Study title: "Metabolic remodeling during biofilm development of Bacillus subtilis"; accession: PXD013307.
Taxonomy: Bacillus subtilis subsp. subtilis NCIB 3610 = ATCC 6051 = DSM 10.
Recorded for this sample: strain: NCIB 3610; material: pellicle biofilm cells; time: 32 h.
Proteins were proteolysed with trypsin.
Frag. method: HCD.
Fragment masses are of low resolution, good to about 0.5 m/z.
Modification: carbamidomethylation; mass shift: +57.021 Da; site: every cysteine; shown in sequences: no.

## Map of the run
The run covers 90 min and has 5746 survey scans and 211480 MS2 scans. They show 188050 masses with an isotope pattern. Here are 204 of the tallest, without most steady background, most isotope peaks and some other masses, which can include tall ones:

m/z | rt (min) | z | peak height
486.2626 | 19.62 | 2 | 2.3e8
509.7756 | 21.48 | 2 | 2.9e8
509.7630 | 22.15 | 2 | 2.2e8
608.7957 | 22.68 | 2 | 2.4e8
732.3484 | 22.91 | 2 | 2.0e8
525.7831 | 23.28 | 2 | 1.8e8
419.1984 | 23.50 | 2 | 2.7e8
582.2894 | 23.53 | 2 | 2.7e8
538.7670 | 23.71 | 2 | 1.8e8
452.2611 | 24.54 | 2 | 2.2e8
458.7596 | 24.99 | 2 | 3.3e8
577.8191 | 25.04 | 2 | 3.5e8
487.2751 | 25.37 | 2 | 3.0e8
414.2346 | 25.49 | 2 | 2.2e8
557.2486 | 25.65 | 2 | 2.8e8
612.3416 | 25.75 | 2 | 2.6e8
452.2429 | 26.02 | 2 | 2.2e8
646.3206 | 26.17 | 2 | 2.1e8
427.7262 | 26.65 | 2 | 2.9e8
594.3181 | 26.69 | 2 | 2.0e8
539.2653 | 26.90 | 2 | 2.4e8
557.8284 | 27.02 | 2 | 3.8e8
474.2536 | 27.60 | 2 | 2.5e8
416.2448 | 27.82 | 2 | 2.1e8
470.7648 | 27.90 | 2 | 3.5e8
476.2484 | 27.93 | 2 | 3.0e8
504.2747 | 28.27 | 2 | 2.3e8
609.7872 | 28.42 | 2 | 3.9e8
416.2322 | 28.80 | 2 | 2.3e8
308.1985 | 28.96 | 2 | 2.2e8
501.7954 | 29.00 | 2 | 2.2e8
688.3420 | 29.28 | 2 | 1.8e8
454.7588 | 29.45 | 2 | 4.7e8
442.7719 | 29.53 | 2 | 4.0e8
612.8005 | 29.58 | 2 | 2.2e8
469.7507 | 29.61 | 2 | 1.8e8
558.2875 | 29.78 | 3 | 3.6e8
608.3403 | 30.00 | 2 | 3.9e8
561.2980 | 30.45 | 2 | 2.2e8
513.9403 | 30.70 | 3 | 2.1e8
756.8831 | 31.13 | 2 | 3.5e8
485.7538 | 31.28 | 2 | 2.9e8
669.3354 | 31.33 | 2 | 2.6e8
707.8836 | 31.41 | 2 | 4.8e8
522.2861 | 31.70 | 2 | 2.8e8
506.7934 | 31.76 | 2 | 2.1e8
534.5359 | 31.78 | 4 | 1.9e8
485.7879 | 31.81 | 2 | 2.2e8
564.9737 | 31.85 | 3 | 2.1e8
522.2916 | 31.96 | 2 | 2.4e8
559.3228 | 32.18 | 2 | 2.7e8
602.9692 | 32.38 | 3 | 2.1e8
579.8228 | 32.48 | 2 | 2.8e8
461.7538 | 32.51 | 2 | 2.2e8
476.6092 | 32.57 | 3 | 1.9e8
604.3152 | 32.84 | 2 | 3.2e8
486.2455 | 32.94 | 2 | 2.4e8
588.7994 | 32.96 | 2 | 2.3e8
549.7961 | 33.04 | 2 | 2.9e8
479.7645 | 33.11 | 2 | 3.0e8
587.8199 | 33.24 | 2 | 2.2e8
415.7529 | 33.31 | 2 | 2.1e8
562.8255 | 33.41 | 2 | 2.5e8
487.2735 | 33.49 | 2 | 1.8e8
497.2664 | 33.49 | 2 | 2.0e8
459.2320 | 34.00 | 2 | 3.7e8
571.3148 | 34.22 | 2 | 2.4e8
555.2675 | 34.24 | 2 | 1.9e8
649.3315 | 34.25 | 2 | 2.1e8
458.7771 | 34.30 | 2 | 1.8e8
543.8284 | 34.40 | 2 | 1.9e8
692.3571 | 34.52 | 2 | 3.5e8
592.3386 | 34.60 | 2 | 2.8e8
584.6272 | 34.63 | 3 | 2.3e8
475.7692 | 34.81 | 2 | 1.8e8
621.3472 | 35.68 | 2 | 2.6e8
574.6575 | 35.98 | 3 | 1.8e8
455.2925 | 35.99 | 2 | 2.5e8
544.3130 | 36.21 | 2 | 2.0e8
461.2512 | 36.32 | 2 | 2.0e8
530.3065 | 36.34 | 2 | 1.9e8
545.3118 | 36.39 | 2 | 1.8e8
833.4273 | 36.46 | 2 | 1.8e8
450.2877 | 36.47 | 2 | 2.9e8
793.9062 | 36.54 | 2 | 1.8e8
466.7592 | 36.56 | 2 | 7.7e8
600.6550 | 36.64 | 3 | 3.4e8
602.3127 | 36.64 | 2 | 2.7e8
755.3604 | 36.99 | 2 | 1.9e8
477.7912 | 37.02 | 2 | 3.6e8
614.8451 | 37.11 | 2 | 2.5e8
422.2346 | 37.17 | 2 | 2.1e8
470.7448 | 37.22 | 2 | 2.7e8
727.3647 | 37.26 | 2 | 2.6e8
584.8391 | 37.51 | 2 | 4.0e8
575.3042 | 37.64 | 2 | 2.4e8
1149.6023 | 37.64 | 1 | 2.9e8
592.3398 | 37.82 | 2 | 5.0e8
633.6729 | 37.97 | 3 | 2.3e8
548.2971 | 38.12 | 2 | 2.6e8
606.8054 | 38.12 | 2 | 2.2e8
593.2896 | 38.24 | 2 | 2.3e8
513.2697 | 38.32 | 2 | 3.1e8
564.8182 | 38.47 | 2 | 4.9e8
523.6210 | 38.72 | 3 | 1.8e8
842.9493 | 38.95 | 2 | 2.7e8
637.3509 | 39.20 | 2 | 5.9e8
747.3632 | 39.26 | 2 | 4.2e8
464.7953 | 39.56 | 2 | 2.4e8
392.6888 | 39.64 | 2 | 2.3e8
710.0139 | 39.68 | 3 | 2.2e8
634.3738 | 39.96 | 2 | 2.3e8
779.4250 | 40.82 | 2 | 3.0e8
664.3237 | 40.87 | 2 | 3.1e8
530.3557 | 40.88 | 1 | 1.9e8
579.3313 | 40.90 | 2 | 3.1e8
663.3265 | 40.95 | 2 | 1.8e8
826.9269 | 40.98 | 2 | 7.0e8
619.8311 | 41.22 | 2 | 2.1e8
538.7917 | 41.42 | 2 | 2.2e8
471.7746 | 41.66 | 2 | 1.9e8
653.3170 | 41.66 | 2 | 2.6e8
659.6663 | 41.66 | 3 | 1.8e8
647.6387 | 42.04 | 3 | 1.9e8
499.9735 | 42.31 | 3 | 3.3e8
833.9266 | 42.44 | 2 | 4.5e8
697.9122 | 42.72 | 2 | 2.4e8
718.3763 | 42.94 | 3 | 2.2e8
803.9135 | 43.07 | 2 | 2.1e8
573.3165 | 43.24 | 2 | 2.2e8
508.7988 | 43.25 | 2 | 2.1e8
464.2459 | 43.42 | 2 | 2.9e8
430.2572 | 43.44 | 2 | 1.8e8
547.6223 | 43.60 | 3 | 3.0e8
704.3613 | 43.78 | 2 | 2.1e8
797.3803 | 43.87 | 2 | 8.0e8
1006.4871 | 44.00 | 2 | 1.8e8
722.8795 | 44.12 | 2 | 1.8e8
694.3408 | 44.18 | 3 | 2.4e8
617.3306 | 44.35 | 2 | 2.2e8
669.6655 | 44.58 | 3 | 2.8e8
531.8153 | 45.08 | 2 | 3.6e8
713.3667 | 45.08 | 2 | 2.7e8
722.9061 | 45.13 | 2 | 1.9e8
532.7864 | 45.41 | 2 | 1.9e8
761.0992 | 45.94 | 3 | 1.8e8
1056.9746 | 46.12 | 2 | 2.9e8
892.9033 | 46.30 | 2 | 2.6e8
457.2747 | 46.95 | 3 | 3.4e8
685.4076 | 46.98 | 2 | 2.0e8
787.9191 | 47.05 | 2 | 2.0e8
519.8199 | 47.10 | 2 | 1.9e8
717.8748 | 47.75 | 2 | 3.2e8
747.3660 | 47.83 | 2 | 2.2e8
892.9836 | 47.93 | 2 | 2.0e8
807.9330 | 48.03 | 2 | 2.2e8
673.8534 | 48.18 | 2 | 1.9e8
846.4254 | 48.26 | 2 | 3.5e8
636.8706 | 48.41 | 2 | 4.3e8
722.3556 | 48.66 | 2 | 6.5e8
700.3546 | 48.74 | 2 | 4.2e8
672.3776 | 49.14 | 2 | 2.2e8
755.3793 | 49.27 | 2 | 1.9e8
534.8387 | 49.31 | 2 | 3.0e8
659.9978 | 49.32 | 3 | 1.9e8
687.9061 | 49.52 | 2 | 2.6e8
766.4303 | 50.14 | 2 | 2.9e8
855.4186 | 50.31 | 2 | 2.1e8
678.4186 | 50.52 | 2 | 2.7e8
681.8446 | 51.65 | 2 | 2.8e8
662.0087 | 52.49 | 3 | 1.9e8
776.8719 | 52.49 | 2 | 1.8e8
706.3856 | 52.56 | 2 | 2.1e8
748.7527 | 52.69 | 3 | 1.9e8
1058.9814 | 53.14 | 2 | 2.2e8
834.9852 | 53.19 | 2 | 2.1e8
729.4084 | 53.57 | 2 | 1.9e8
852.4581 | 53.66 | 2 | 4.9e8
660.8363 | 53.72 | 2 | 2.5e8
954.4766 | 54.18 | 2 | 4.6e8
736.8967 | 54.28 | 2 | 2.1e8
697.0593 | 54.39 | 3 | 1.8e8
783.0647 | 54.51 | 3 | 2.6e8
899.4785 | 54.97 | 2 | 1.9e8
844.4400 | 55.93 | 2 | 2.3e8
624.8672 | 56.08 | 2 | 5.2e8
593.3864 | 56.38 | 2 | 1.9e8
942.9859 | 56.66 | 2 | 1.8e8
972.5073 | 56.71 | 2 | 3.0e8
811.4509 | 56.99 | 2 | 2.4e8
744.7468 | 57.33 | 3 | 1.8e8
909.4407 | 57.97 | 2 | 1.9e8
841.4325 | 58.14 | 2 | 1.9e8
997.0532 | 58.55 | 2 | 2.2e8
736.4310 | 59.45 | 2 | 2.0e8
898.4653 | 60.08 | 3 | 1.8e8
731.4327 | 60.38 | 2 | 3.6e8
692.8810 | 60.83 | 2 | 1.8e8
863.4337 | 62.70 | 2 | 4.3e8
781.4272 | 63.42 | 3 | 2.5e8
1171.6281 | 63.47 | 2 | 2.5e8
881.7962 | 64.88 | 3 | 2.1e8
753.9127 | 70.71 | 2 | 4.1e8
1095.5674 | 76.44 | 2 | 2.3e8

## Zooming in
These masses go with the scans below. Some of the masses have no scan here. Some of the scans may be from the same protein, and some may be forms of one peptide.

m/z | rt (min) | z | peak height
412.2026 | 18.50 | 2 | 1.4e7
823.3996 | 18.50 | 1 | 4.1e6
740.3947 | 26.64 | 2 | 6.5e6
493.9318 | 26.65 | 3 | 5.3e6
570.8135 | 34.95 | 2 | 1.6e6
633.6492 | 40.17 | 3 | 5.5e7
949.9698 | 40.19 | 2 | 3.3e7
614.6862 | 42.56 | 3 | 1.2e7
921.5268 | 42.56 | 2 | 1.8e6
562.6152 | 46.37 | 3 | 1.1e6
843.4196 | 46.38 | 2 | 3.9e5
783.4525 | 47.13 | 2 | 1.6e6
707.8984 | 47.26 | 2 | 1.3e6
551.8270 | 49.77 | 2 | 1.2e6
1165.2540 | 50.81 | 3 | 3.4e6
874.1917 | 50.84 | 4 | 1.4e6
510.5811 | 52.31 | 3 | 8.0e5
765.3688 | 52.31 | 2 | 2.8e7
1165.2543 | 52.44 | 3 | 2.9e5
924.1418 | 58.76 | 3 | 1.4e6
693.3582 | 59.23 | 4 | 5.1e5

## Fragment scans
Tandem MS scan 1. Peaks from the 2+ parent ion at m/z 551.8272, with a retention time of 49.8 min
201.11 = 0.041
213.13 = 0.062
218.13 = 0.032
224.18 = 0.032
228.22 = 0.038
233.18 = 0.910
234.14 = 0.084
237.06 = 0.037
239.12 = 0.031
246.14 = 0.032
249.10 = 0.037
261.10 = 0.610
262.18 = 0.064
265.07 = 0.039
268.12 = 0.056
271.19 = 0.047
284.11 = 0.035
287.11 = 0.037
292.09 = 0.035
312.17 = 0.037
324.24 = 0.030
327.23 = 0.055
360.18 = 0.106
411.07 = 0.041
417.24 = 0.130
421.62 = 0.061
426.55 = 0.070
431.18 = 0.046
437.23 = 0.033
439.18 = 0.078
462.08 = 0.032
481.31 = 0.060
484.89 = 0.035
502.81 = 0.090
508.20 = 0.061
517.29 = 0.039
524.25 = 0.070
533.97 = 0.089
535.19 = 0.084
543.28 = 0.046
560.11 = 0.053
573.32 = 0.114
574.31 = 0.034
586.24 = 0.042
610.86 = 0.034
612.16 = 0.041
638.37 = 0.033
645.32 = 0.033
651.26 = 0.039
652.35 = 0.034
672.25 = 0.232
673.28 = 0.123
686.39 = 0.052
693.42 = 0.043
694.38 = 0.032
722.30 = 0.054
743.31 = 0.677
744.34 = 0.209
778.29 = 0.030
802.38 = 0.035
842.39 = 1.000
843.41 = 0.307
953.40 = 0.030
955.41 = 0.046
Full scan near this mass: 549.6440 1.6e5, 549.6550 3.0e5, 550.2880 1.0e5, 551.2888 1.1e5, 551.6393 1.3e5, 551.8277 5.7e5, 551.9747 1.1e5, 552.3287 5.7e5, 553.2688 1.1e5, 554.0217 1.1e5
Fragment matches: 233.18 = a2, 261.10 = b2, 360.18 = b3, 417.24 = y4, 431.18 = b4, 573.32 = y5, 574.31 = y5 13C, 672.25 = y6, 673.28 = y6 13C, 686.39 = b6, 743.31 = y7, 744.34 = y7 13C, 842.39 = y8, 843.41 = y8 13C, 953.40 = b9
Interpretation: FLVAVRPGLM 99%
Protein: Alkanesulfonate monooxygenase (ssuD, P40402)

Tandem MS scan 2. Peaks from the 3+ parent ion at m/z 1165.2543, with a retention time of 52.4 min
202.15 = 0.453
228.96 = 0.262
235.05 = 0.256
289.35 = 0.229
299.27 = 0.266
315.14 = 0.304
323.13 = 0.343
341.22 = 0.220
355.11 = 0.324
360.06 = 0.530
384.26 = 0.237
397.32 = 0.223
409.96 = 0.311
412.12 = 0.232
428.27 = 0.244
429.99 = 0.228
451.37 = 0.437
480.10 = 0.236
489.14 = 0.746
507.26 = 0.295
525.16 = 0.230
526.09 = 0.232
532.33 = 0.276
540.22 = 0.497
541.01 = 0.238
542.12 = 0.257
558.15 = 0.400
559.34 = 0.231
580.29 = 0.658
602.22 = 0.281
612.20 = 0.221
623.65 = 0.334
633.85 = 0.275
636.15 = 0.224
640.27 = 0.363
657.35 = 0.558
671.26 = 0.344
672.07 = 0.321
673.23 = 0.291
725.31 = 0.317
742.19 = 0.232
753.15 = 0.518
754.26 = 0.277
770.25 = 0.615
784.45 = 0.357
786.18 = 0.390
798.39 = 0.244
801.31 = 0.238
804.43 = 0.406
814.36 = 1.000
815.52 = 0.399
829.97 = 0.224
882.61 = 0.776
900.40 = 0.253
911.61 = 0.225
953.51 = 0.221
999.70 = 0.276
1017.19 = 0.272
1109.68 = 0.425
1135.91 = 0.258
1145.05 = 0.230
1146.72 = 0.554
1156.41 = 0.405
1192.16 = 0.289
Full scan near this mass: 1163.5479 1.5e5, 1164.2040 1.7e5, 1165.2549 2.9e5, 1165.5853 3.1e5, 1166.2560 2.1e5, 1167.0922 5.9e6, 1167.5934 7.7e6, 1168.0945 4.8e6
Fragment matches: 228.96 = b2, 315.14 = a3, 360.06 = y4, 412.12 = b4-H2O, 429.99 = b4, 489.14 = y5, 526.09 = b5-H2O, 602.22 = y6, 657.35 = b6, 770.25 = b7, 882.61 = y18++, 900.40 = b8-NH3, 999.70 = y20++, 1146.72 = y13, 1192.16 = y23++
Interpretation: VENSNLLFPPQQEPHPPIYFGGSSQAGIEAAAK 90%
Protein: Alkanesulfonate monooxygenase (ssuD, P40402)

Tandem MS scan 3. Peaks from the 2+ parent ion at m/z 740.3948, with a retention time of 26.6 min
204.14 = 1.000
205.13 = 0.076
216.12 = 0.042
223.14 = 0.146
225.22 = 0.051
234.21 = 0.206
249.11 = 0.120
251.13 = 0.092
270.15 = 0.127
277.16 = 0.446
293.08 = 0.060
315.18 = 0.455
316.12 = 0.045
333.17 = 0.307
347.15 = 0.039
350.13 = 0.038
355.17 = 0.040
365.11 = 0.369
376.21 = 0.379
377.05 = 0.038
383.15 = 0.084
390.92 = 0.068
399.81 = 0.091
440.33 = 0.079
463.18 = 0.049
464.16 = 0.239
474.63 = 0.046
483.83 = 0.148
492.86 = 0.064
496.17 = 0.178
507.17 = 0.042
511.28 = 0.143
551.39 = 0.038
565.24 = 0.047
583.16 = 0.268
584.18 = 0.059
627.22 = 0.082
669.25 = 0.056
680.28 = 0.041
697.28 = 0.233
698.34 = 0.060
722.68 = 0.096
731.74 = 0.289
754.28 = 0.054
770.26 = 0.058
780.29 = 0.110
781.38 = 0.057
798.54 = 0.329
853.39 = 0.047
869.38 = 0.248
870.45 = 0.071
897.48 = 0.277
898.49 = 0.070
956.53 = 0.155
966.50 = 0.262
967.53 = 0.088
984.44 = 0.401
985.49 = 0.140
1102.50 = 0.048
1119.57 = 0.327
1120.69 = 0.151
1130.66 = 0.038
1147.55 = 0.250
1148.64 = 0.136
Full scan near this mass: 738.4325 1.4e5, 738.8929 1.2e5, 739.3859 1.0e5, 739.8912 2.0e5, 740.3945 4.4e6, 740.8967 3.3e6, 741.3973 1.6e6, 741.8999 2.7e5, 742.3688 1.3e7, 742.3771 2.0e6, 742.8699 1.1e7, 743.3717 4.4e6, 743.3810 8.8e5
Fragment matches: 204.14 = y2, 270.15 = b2, 333.17 = y3, 355.17 = a3, 365.11 = b3-H2O, 383.15 = b3, 399.81 = b7++, 496.17 = y4, 511.28 = b4, 551.39 = b5-NH3, 565.24 = y5-H2O, 583.16 = y5, 584.18 = y5 13C, 680.28 = b6-NH3, 697.28 = b6, 698.34 = b6 13C, 780.29 = b7-H2O, 798.54 = b7, 897.48 = b8, 898.49 = b8 13C, 956.53 = a9, 966.50 = b9-H2O, 984.44 = b9, 985.49 = b9 13C, 1130.66 = b10-NH3, 1147.55 = b10, 1148.64 = b10 13C
Interpretation: RLLQGETVSYEGK 99%
Protein: Alkanesulfonate monooxygenase (ssuD, P40402)

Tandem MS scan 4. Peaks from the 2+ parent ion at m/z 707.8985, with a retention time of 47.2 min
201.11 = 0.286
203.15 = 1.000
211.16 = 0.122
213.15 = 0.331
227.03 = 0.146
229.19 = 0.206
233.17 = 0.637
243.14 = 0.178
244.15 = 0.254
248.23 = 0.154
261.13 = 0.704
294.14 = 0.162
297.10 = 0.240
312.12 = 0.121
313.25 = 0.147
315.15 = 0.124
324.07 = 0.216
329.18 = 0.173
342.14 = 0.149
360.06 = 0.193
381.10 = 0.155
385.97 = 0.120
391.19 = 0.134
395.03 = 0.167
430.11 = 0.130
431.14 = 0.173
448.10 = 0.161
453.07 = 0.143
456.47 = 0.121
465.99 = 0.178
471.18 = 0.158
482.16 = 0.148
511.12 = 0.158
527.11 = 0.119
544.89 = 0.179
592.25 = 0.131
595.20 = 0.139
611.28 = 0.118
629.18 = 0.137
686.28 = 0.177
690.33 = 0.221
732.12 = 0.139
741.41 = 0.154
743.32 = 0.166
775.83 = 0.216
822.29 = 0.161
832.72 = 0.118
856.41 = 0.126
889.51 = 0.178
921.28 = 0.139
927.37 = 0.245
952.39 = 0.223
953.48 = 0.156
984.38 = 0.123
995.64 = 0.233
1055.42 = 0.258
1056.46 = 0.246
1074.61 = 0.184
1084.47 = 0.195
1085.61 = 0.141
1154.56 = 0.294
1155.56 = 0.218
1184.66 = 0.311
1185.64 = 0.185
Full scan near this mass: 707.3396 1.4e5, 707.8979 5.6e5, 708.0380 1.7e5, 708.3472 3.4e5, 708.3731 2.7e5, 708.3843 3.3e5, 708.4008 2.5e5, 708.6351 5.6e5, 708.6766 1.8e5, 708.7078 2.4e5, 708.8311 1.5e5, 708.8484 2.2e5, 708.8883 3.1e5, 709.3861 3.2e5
Against scan 1, the neutral mass is about 312.14 Da heavier. Recurring here: that scan's b2, b3, b4 and b6. Moved by the same mass: scan 1's y6 to 984.38 (y9 here), y7 to 1055.42 (y10 here), y8 to 1154.56 (y11 here).
Fragment matches: 203.15 = y2, 233.17 = a2, 243.14 = b2-H2O, 261.13 = b2, 342.14 = b3-H2O, 360.06 = b3, 431.14 = b4, 686.28 = b6, 984.38 = y9, 1055.42 = y10, 1084.47 = b10, 1085.61 = b10 13C, 1154.56 = y11, 1155.56 = y11 13C
Interpretation: FLVAVRPGLMQPS 99%
Protein: Alkanesulfonate monooxygenase (ssuD, P40402)

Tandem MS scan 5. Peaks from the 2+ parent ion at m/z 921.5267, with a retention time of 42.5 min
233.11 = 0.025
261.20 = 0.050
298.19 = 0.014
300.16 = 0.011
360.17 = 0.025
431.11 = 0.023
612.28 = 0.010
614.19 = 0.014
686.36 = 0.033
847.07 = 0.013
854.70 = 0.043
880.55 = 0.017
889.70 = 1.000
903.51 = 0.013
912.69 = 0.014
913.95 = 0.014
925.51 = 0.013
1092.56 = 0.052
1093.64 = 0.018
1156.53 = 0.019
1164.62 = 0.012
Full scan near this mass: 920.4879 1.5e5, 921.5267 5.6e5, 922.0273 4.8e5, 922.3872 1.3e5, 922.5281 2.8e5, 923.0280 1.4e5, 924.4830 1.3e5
Compared with scan 4, this peptide measures about 427.26 Da heavier. Recurring here: that scan's b2, b3, b4 and b6.
Fragment matches: 233.11 = a2, 261.20 = b2, 360.17 = b3, 431.11 = b4, 686.36 = b6, 889.70 = y8
Interpretation: FLVAVRPGLM(ox)QPSLAAR 90%
Protein: Alkanesulfonate monooxygenase (ssuD, P40402)

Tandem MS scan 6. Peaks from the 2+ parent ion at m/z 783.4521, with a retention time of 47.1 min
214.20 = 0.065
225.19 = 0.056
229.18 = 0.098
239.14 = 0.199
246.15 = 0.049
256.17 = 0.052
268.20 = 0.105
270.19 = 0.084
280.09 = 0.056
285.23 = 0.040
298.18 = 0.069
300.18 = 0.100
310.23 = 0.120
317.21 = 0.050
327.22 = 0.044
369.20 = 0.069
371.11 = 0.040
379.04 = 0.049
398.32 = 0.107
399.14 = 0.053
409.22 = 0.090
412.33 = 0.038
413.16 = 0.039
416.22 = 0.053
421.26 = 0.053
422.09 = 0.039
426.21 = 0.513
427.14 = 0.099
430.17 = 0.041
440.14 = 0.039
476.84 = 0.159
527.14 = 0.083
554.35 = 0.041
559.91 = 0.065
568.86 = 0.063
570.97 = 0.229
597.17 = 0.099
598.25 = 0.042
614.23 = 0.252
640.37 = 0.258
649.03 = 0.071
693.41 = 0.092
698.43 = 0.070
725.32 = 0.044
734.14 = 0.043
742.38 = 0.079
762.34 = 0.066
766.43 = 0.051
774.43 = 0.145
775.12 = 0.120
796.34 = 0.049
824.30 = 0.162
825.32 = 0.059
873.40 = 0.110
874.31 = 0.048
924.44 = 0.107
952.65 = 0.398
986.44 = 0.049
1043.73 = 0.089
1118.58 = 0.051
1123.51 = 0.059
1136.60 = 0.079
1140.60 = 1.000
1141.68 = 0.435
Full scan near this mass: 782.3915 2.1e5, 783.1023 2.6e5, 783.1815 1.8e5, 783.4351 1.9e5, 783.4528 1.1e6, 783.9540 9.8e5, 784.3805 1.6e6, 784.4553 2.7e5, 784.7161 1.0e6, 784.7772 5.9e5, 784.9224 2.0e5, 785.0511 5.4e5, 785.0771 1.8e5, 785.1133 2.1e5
Fragment matches: 229.18 = y2-NH3, 246.15 = y2, 270.19 = b3, 300.18 = y3-NH3, 317.21 = y3, 398.32 = a4, 409.22 = b4-NH3, 412.33 = y4-H2O, 426.21 = b4, 427.14 = b4 13C, 430.17 = y4, 476.84 = b9++, 570.97 = y11++, 614.23 = y6, 649.03 = y12++, 693.41 = b7, 698.43 = y13++, 725.32 = y7-NH3, 742.38 = y7, 774.43 = precursor-H2O++, 873.40 = y8, 874.31 = y8 13C, 952.65 = b9, 986.44 = y9, 1043.73 = y10, 1118.58 = b11-H2O, 1123.51 = y11-NH3, 1136.60 = b11, 1140.60 = y11, 1141.68 = y11 13C
Interpretation: VAVRPGLMQPSLAAR 99%
Protein: Alkanesulfonate monooxygenase (ssuD, P40402)

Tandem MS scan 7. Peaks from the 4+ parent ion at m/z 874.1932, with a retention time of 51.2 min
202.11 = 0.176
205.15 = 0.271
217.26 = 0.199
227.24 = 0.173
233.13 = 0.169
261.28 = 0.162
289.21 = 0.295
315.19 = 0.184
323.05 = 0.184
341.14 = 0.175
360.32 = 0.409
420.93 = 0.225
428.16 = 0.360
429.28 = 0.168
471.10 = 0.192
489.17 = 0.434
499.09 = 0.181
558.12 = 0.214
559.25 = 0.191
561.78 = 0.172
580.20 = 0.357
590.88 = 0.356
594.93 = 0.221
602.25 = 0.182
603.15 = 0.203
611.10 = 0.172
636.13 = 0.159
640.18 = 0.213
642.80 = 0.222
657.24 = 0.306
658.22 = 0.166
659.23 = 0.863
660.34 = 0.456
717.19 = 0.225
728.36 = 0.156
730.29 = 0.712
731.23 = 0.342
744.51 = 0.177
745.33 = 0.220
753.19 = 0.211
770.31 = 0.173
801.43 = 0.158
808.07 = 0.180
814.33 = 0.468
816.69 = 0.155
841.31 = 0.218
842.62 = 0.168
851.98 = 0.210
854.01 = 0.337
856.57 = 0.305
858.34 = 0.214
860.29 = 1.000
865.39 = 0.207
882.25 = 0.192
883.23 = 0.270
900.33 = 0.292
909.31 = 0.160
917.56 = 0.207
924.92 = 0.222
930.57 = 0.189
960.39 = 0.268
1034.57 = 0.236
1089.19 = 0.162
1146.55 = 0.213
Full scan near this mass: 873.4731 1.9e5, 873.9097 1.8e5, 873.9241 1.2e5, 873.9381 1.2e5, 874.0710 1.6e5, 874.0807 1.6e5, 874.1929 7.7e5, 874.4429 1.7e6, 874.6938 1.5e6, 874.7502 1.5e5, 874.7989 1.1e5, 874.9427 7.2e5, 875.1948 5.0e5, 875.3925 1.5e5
The same neutral mass as scan 2, in a different charge state. The peaks in common include that scan's b6, b7, y4, y5, y6, y13 and y18++.
Fragment matches: 289.21 = y3, 360.32 = y4, 471.10 = y5-H2O, 489.17 = y5, 602.25 = y6, 640.18 = b6-NH3, 657.24 = b6, 658.22 = b6 13C, 659.23 = y7, 660.34 = y7 13C, 730.29 = y8, 731.23 = y8 13C, 770.31 = b7, 841.31 = y9-NH3, 858.34 = y9, 882.25 = y18++, 900.33 = b8-NH3, 917.56 = b8, 1146.55 = y13
Interpretation: VENSNLLFPPQQEPHPPIYFGGSSQAGIEAAAK 90%
Protein: Alkanesulfonate monooxygenase (ssuD, P40402)

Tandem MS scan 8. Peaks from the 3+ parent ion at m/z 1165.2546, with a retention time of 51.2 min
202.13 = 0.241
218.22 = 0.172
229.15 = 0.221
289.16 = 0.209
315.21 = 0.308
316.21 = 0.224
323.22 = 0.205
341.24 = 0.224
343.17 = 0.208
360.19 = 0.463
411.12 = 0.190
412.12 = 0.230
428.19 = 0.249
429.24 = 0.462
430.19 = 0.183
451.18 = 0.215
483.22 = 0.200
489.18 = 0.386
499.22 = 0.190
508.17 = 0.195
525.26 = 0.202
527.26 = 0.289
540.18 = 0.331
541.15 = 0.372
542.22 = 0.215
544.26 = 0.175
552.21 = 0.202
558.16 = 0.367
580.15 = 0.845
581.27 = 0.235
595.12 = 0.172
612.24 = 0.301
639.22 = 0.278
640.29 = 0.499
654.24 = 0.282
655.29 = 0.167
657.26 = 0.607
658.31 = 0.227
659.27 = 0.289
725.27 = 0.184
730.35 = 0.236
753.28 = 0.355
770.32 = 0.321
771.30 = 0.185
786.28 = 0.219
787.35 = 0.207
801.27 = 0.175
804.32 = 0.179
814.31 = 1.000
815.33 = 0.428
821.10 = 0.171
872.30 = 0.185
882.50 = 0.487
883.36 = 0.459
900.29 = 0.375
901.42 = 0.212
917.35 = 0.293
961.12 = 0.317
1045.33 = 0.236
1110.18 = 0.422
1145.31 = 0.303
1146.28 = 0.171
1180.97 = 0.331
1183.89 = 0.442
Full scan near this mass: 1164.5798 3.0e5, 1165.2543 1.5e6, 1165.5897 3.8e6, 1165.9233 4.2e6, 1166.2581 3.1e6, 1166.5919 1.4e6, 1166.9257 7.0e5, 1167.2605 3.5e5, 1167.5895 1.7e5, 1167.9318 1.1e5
The same precursor as scan 2. The peaks in common include scan 2's b2, b6, b7, y4, y5 and y18++.
Fragment matches: 218.22 = y2, 229.15 = b2, 289.16 = y3, 315.21 = a3, 343.17 = b3 or y4-NH3, 360.19 = y4, 412.12 = b4-H2O, 489.18 = y5, 544.26 = b5, 639.22 = b6-H2O, 657.26 = b6, 658.31 = b6 13C, 659.27 = y7, 730.35 = y8, 753.28 = b7-NH3, 770.32 = b7, 771.30 = b7 13C, 882.50 = y18++, 917.35 = b8
Interpretation: VENSNLLFPPQQEPHPPIYFGGSSQAGIEAAAK 90%
Protein: Alkanesulfonate monooxygenase (ssuD, P40402)

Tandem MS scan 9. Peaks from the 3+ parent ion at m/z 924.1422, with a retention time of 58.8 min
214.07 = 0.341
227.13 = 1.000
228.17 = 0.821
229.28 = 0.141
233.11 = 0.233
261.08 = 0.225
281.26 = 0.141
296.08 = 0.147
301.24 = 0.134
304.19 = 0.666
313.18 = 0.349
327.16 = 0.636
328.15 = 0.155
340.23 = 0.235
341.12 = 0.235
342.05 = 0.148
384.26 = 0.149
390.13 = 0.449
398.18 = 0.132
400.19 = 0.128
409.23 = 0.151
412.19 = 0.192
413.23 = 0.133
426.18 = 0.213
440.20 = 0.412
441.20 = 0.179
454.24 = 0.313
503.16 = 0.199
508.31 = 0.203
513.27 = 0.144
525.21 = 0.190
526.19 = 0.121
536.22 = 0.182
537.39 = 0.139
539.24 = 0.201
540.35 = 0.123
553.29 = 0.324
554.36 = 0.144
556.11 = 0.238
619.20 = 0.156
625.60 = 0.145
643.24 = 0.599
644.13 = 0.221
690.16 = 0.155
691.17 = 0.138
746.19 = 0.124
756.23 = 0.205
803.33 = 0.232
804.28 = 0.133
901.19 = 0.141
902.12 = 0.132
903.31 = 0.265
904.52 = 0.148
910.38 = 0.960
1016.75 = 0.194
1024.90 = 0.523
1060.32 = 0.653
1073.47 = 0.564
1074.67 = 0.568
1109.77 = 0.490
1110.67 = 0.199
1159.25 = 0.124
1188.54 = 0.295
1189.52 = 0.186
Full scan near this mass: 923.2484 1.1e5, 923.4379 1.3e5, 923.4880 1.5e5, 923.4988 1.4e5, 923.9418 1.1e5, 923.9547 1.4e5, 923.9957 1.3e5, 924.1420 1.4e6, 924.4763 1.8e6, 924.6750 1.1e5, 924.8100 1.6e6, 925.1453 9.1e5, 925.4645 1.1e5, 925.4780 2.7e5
Fragment matches: 227.13 = b2, 304.19 = y2, 340.23 = b3, 454.24 = b4, 553.29 = b5, 554.36 = b5 13C, 556.11 = y4, 643.24 = y5, 644.13 = y5 13C, 756.23 = y6, 903.31 = y7, 910.38 = y16++, 1024.90 = y19++, 1060.32 = y20++, 1073.47 = y9, 1109.77 = y21++, 1159.25 = y22++, 1188.54 = y10, 1189.52 = y10 13C
Interpretation: LLINVVAGGDPYELAGDGLFISHDER 99%
Protein: Alkanesulfonate monooxygenase (ssuD, P40402)

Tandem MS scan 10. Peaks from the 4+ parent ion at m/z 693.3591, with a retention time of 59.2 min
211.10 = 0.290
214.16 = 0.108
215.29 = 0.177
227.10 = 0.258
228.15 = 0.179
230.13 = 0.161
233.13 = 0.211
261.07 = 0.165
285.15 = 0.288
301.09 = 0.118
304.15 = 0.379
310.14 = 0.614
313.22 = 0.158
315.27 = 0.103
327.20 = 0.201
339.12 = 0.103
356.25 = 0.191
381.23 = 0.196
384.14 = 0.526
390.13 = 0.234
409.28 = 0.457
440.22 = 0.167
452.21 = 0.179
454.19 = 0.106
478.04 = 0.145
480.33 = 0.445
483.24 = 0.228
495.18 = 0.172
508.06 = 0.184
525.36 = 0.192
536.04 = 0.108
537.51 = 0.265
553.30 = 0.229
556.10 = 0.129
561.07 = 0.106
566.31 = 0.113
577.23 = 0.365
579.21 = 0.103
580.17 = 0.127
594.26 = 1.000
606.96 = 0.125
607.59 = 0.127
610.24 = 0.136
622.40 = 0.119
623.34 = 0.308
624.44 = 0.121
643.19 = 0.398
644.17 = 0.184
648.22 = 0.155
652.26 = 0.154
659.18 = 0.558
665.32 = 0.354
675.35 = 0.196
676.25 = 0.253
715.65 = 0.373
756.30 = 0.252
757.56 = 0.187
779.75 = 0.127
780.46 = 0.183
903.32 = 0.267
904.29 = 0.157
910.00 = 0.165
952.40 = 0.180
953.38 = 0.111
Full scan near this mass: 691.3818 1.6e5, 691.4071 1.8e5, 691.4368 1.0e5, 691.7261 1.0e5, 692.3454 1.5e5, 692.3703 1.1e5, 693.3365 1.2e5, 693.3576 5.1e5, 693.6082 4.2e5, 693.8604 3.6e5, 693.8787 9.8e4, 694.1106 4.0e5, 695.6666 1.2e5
The same neutral mass as scan 9, in a different charge state and at about the same time. Shared peaks include scan 9's b4, b5, y2, y4, y5, y6, y7 and y16++.
Fragment matches: 227.10 = b2, 304.15 = y2, 452.21 = y7++, 454.19 = b4, 525.36 = a5 or b11++, 553.30 = b5, 556.10 = y4, 623.34 = y11++, 643.19 = y5, 644.17 = y5 13C, 715.65 = y13++, 756.30 = y6, 779.75 = y14++, 780.46 = b8, 903.32 = y7, 904.29 = y7 13C, 910.00 = y16++, 952.40 = b10, 953.38 = b10 13C
Interpretation: LLINVVAGGDPYELAGDGLFISHDER 99%
Protein: Alkanesulfonate monooxygenase (ssuD, P40402)

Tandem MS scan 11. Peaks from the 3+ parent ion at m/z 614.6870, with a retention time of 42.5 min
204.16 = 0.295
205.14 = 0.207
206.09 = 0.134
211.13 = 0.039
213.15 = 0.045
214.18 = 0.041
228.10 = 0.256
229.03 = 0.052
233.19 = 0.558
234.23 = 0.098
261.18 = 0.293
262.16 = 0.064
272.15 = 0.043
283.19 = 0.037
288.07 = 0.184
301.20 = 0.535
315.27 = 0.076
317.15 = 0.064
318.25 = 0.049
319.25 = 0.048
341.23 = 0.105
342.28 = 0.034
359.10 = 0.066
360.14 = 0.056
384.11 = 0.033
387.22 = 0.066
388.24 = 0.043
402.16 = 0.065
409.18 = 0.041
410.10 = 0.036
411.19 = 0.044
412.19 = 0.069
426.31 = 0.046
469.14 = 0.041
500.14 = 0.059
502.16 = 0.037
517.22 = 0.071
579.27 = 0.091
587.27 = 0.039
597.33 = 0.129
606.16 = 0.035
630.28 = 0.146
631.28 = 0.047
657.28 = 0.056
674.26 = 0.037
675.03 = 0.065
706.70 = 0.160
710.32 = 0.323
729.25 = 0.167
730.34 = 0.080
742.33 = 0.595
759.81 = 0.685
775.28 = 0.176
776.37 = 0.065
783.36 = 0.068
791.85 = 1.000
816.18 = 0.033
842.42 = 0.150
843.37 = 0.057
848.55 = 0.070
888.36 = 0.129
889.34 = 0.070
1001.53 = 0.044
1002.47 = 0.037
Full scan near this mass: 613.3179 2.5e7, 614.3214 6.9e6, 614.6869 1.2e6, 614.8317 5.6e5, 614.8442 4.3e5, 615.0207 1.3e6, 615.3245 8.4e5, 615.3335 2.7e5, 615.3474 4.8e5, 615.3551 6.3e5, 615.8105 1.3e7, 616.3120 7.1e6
Fragment matches: 228.10 = y2-H2O, 233.19 = a2, 261.18 = b2, 317.15 = y3, 517.22 = y5, 579.27 = y11++, 597.33 = y6-NH3, 706.70 = y13++ or b13++, 742.33 = y7, 783.36 = b7, 791.85 = y15++
Interpretation: FLVAVRPGLM(ox)QPSLAAR 99%
Protein: Alkanesulfonate monooxygenase (ssuD, P40402)

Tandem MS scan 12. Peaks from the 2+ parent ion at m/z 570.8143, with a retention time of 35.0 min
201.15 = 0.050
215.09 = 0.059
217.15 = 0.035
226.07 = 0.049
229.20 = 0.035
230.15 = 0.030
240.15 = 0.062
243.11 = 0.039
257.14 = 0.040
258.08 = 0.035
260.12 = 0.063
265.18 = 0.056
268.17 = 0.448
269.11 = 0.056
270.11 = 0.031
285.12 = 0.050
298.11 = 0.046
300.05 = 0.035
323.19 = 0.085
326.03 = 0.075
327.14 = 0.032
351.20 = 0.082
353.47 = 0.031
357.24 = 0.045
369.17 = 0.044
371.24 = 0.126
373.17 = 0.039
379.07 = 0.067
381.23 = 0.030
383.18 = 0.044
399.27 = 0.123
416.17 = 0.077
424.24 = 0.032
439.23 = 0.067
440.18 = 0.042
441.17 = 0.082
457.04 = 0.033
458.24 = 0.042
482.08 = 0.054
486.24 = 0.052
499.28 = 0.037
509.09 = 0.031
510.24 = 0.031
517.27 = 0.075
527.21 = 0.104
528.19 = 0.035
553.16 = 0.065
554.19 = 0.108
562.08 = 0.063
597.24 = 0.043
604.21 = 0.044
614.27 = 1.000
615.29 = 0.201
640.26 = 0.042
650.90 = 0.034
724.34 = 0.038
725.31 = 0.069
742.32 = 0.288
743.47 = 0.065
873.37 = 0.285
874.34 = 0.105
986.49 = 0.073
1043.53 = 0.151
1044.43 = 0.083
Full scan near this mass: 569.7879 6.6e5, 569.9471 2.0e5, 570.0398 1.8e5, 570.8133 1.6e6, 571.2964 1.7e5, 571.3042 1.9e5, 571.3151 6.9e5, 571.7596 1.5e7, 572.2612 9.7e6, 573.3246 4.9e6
Relative to scan 6, this peptide measures about 425.28 Da lighter. Recurring here: scan 6's y6, y7, y8, y9 and y10. Moved by the same mass: that scan's b7 to 268.17 (b3 here), b9 to 527.21 (b5 here).
Fragment matches: 240.15 = a3, 268.17 = b3, 371.24 = a4, 381.23 = b4-H2O, 399.27 = b4, 517.27 = y5, 527.21 = b5, 528.19 = b5 13C, 597.24 = y6-NH3, 614.27 = y6, 615.29 = y6 13C, 724.34 = y7-H2O, 725.31 = y7-NH3, 742.32 = y7, 743.47 = y7 13C, 873.37 = y8, 874.34 = y8 13C, 986.49 = y9, 1043.53 = y10, 1044.43 = y10 13C
Interpretation: PGLMQPSLAAR 99%
Protein: Alkanesulfonate monooxygenase (ssuD, P40402)

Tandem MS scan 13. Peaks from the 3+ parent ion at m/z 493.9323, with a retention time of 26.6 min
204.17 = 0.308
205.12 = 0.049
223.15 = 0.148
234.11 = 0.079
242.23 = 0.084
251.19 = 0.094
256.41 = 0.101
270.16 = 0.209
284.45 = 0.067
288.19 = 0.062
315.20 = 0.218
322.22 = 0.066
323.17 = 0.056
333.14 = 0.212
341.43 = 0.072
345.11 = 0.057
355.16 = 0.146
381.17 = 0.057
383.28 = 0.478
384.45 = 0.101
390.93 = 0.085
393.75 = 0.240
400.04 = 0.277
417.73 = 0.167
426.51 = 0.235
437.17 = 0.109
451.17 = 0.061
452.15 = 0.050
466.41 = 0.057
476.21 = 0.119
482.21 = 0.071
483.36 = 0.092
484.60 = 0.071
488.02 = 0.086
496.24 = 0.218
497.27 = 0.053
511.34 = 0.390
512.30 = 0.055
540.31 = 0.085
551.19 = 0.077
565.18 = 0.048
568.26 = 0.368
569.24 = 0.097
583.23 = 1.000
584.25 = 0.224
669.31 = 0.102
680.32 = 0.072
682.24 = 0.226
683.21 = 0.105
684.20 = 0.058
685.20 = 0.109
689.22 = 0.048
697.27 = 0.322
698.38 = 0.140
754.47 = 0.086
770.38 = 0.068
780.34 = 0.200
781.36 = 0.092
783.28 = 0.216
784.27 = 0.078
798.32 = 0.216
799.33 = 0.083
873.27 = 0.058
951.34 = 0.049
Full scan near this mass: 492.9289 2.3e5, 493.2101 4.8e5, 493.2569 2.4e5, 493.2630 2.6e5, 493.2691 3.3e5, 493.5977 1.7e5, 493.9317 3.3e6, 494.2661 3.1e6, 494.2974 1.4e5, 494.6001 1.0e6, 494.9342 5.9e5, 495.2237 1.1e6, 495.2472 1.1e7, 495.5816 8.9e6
Same neutral mass as scan 3, in a different charge state and at about the same time. The peaks in common include scan 3's b3, b4, b6, b7, y2, y3, y4 and y5.
Fragment matches: 204.17 = y2, 242.23 = a2, 256.41 = b4++, 270.16 = b2, 333.14 = y3, 355.16 = a3, 383.28 = b3, 384.45 = b3 13C, 390.93 = b7-H2O++, 476.21 = y9-H2O++, 488.02 = precursor-H2O+++, 496.24 = y4, 497.27 = y4 13C, 511.34 = b4, 512.30 = b4 13C, 540.31 = a5 or y10-H2O++, 568.26 = b5, 569.24 = b5 13C, 583.23 = y5, 584.25 = y5 13C, 680.32 = b6-NH3, 682.24 = y6, 683.21 = y6 13C, 697.27 = b6, 698.38 = b6 13C, 783.28 = y7, 784.27 = y7 13C, 798.32 = b7, 799.33 = b7 13C
Interpretation: RLLQGETVSYEGK 99%
Protein: Alkanesulfonate monooxygenase (ssuD, P40402)

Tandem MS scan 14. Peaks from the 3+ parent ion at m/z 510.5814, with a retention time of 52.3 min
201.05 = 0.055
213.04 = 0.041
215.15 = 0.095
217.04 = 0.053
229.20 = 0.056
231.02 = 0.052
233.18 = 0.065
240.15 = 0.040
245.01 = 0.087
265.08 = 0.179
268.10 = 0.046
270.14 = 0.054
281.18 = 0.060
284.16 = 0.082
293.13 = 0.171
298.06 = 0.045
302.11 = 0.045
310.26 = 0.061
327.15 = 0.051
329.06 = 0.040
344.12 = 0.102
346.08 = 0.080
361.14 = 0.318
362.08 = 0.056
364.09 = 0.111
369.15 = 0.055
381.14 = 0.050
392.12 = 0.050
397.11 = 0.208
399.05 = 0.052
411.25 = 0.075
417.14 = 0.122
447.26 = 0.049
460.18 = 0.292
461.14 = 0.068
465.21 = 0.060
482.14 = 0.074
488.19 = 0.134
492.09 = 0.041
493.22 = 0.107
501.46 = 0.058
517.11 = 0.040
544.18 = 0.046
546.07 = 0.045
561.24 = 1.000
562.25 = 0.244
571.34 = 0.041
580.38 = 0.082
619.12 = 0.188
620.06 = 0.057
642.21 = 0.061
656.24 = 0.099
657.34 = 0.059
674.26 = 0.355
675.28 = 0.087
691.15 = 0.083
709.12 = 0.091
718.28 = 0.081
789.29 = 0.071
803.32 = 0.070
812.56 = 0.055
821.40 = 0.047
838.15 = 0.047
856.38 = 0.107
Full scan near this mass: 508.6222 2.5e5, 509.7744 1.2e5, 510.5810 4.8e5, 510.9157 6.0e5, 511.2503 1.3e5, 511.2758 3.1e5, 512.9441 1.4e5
Fragment matches: 265.08 = a2, 293.13 = b2, 344.12 = y2-NH3, 361.14 = y2, 362.08 = y2 13C, 364.09 = b3, 411.25 = y6++, 460.18 = y3, 461.14 = y3 13C, 465.21 = b4, 561.24 = y4, 562.25 = y4 13C, 580.38 = b5, 619.12 = y10++, 656.24 = y5-H2O, 674.26 = y5, 675.28 = y5 13C, 691.15 = b6-H2O, 709.12 = b6, 821.40 = y6, 856.38 = b7
Interpretation: YEATDEFLTVWR 99%
Protein: Alkanesulfonate monooxygenase (ssuD, P40402)

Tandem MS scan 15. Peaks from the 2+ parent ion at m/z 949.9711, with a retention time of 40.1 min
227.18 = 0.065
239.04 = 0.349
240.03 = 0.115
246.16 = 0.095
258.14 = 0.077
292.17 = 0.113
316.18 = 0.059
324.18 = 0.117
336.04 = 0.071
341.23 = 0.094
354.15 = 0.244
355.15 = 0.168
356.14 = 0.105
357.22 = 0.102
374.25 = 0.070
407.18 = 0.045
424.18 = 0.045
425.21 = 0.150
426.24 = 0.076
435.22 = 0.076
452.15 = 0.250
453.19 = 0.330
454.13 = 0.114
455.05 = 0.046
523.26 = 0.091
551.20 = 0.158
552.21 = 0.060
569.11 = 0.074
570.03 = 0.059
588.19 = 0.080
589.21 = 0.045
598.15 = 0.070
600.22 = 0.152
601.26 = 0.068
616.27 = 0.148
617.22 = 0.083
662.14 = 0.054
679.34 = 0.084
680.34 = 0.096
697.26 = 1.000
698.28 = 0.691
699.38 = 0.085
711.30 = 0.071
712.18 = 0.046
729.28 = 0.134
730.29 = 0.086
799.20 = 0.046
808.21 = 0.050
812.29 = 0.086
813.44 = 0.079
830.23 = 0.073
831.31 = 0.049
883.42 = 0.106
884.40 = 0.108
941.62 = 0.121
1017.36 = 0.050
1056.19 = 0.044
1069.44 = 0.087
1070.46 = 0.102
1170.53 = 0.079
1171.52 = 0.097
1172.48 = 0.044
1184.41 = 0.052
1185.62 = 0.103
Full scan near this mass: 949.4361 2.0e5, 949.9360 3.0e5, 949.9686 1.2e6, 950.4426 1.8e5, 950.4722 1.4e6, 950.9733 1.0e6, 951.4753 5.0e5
Fragment matches: 239.04 = b2, 246.16 = y2, 336.04 = b3-H2O, 354.15 = b3, 374.25 = y3, 425.21 = a4, 435.22 = b4-H2O, 453.19 = b4, 454.13 = b4 13C, 588.19 = a5, 598.15 = b5-H2O, 600.22 = y5, 601.26 = y5 13C, 616.27 = b5, 679.34 = y6-H2O, 680.34 = y6-NH3, 697.26 = y6, 711.30 = b6-H2O, 729.28 = b6, 812.29 = b7-H2O, 830.23 = b7, 831.31 = b7 13C, 883.42 = y8, 1069.44 = y9, 1170.53 = y10, 1184.41 = b10-H2O
Interpretation: HTDVYLTWGEPPEQVK 99%
Protein: Alkanesulfonate monooxygenase (ssuD, P40402)

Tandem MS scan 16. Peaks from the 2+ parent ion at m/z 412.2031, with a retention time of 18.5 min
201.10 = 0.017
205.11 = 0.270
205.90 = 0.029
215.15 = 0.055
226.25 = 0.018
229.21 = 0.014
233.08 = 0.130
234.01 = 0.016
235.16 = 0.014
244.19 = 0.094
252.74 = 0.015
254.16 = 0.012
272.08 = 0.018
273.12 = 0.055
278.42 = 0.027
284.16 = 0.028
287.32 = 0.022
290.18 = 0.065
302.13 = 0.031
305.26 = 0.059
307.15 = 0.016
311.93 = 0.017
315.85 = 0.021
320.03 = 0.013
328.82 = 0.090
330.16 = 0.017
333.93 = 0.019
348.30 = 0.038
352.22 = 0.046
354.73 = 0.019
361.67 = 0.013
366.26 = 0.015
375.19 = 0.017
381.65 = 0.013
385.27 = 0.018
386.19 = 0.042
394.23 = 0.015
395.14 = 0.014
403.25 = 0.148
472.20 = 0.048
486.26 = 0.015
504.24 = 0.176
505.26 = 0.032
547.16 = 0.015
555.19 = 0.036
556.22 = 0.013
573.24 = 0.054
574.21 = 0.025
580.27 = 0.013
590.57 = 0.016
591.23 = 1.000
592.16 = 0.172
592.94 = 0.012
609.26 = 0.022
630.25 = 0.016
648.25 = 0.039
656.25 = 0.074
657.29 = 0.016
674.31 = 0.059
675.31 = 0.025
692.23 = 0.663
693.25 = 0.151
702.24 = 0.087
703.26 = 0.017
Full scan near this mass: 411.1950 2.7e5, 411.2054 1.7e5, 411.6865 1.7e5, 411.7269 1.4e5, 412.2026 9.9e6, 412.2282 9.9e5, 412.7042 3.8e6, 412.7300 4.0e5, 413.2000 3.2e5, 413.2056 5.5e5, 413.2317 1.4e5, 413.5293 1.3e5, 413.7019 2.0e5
Fragment matches: 205.11 = a2, 215.15 = b2-H2O, 233.08 = b2, 273.12 = y2-NH3, 290.18 = y2, 302.13 = b3-H2O, 386.19 = y3-NH3, 403.25 = y3, 504.24 = y4, 505.26 = y4 13C, 573.24 = y5-H2O, 591.23 = y5, 592.16 = y5 13C, 674.31 = y6-H2O, 692.23 = y6, 693.25 = y6 13C
Interpretation: MTSTLDR 99%
Protein: Alkanesulfonate monooxygenase (ssuD, P40402)

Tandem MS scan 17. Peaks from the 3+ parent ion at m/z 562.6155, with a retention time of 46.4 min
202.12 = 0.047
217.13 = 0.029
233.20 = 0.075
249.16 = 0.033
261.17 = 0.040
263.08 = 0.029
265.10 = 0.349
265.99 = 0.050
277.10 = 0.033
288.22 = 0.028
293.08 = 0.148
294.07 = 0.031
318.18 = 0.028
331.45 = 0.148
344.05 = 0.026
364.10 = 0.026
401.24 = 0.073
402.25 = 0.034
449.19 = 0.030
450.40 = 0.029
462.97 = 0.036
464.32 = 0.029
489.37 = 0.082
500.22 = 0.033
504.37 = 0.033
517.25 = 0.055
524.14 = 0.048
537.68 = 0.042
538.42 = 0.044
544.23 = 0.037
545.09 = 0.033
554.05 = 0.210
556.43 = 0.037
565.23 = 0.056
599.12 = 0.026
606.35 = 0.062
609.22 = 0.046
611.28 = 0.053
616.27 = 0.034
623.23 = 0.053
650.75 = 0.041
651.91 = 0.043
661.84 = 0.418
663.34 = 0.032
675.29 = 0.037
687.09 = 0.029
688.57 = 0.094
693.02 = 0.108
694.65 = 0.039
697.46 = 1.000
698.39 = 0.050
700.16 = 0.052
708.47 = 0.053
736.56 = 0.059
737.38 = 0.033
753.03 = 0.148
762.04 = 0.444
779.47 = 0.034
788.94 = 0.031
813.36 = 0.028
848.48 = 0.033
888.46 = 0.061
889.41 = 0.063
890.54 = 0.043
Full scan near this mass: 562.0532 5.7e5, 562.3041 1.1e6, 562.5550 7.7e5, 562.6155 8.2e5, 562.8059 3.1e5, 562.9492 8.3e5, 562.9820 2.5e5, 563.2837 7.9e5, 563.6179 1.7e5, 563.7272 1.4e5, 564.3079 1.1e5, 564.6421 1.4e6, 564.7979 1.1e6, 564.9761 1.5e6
Against scan 14, this peptide measures about 156.10 Da heavier. Recurring here: that scan's b2 and b3. Shifted by that mass, divided by the ion's charge: scan 14's y2 to 517.25 (y3 here), y3 to 616.27 (y4 here), y6++ to 489.37 (y7++ here), y10++ to 697.46 (y11++ here).
Fragment matches: 265.10 = a2, 293.08 = b2, 331.45 = y2, 364.10 = b3, 489.37 = y7++, 517.25 = y3, 554.05 = y8++, 616.27 = y4, 661.84 = y10++, 688.57 = y11-H2O++, 697.46 = y11++, 753.03 = y12-H2O++, 762.04 = y12++
Interpretation: YEATDEFLTVWRR 99%
Protein: Alkanesulfonate monooxygenase (ssuD, P40402)

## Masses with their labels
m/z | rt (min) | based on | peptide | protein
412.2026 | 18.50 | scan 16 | MTSTLDR | ssuD
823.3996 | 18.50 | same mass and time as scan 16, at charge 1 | MTSTLDR | ssuD
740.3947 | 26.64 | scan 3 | RLLQGETVSYEGK | ssuD
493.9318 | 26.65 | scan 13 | RLLQGETVSYEGK | ssuD
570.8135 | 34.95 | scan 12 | PGLMQPSLAAR | ssuD
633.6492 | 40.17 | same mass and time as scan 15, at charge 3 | HTDVYLTWGEPPEQVK | ssuD
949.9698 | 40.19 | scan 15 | HTDVYLTWGEPPEQVK | ssuD
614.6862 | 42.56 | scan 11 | FLVAVRPGLM(ox)QPSLAAR | ssuD
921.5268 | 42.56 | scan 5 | FLVAVRPGLM(ox)QPSLAAR | ssuD
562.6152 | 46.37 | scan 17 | YEATDEFLTVWRR | ssuD
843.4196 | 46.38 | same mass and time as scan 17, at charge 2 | YEATDEFLTVWRR | ssuD
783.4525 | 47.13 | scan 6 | VAVRPGLMQPSLAAR | ssuD
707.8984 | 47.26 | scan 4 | FLVAVRPGLMQPS | ssuD
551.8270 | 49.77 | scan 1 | FLVAVRPGLM | ssuD
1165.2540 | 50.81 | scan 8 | VENSNLLFPPQQEPHPPIYFGGSSQAGIEAAAK | ssuD
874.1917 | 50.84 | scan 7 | VENSNLLFPPQQEPHPPIYFGGSSQAGIEAAAK | ssuD
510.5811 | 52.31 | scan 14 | YEATDEFLTVWR | ssuD
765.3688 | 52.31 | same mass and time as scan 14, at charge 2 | YEATDEFLTVWR | ssuD
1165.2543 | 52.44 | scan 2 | VENSNLLFPPQQEPHPPIYFGGSSQAGIEAAAK | ssuD
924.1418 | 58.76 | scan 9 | LLINVVAGGDPYELAGDGLFISHDER | ssuD
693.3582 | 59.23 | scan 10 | LLINVVAGGDPYELAGDGLFISHDER | ssuD

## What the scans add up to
- Scans 1, 2, 3, 4, 5, 6, 7, 8, 9, 10, 11, 12, 13, 14, 15, 16 and 17: 12 peptides of Alkanesulfonate monooxygenase (ssuD, P40402). These scans cover residues 72-95, 101-151 and 155-203 of its 376 residues.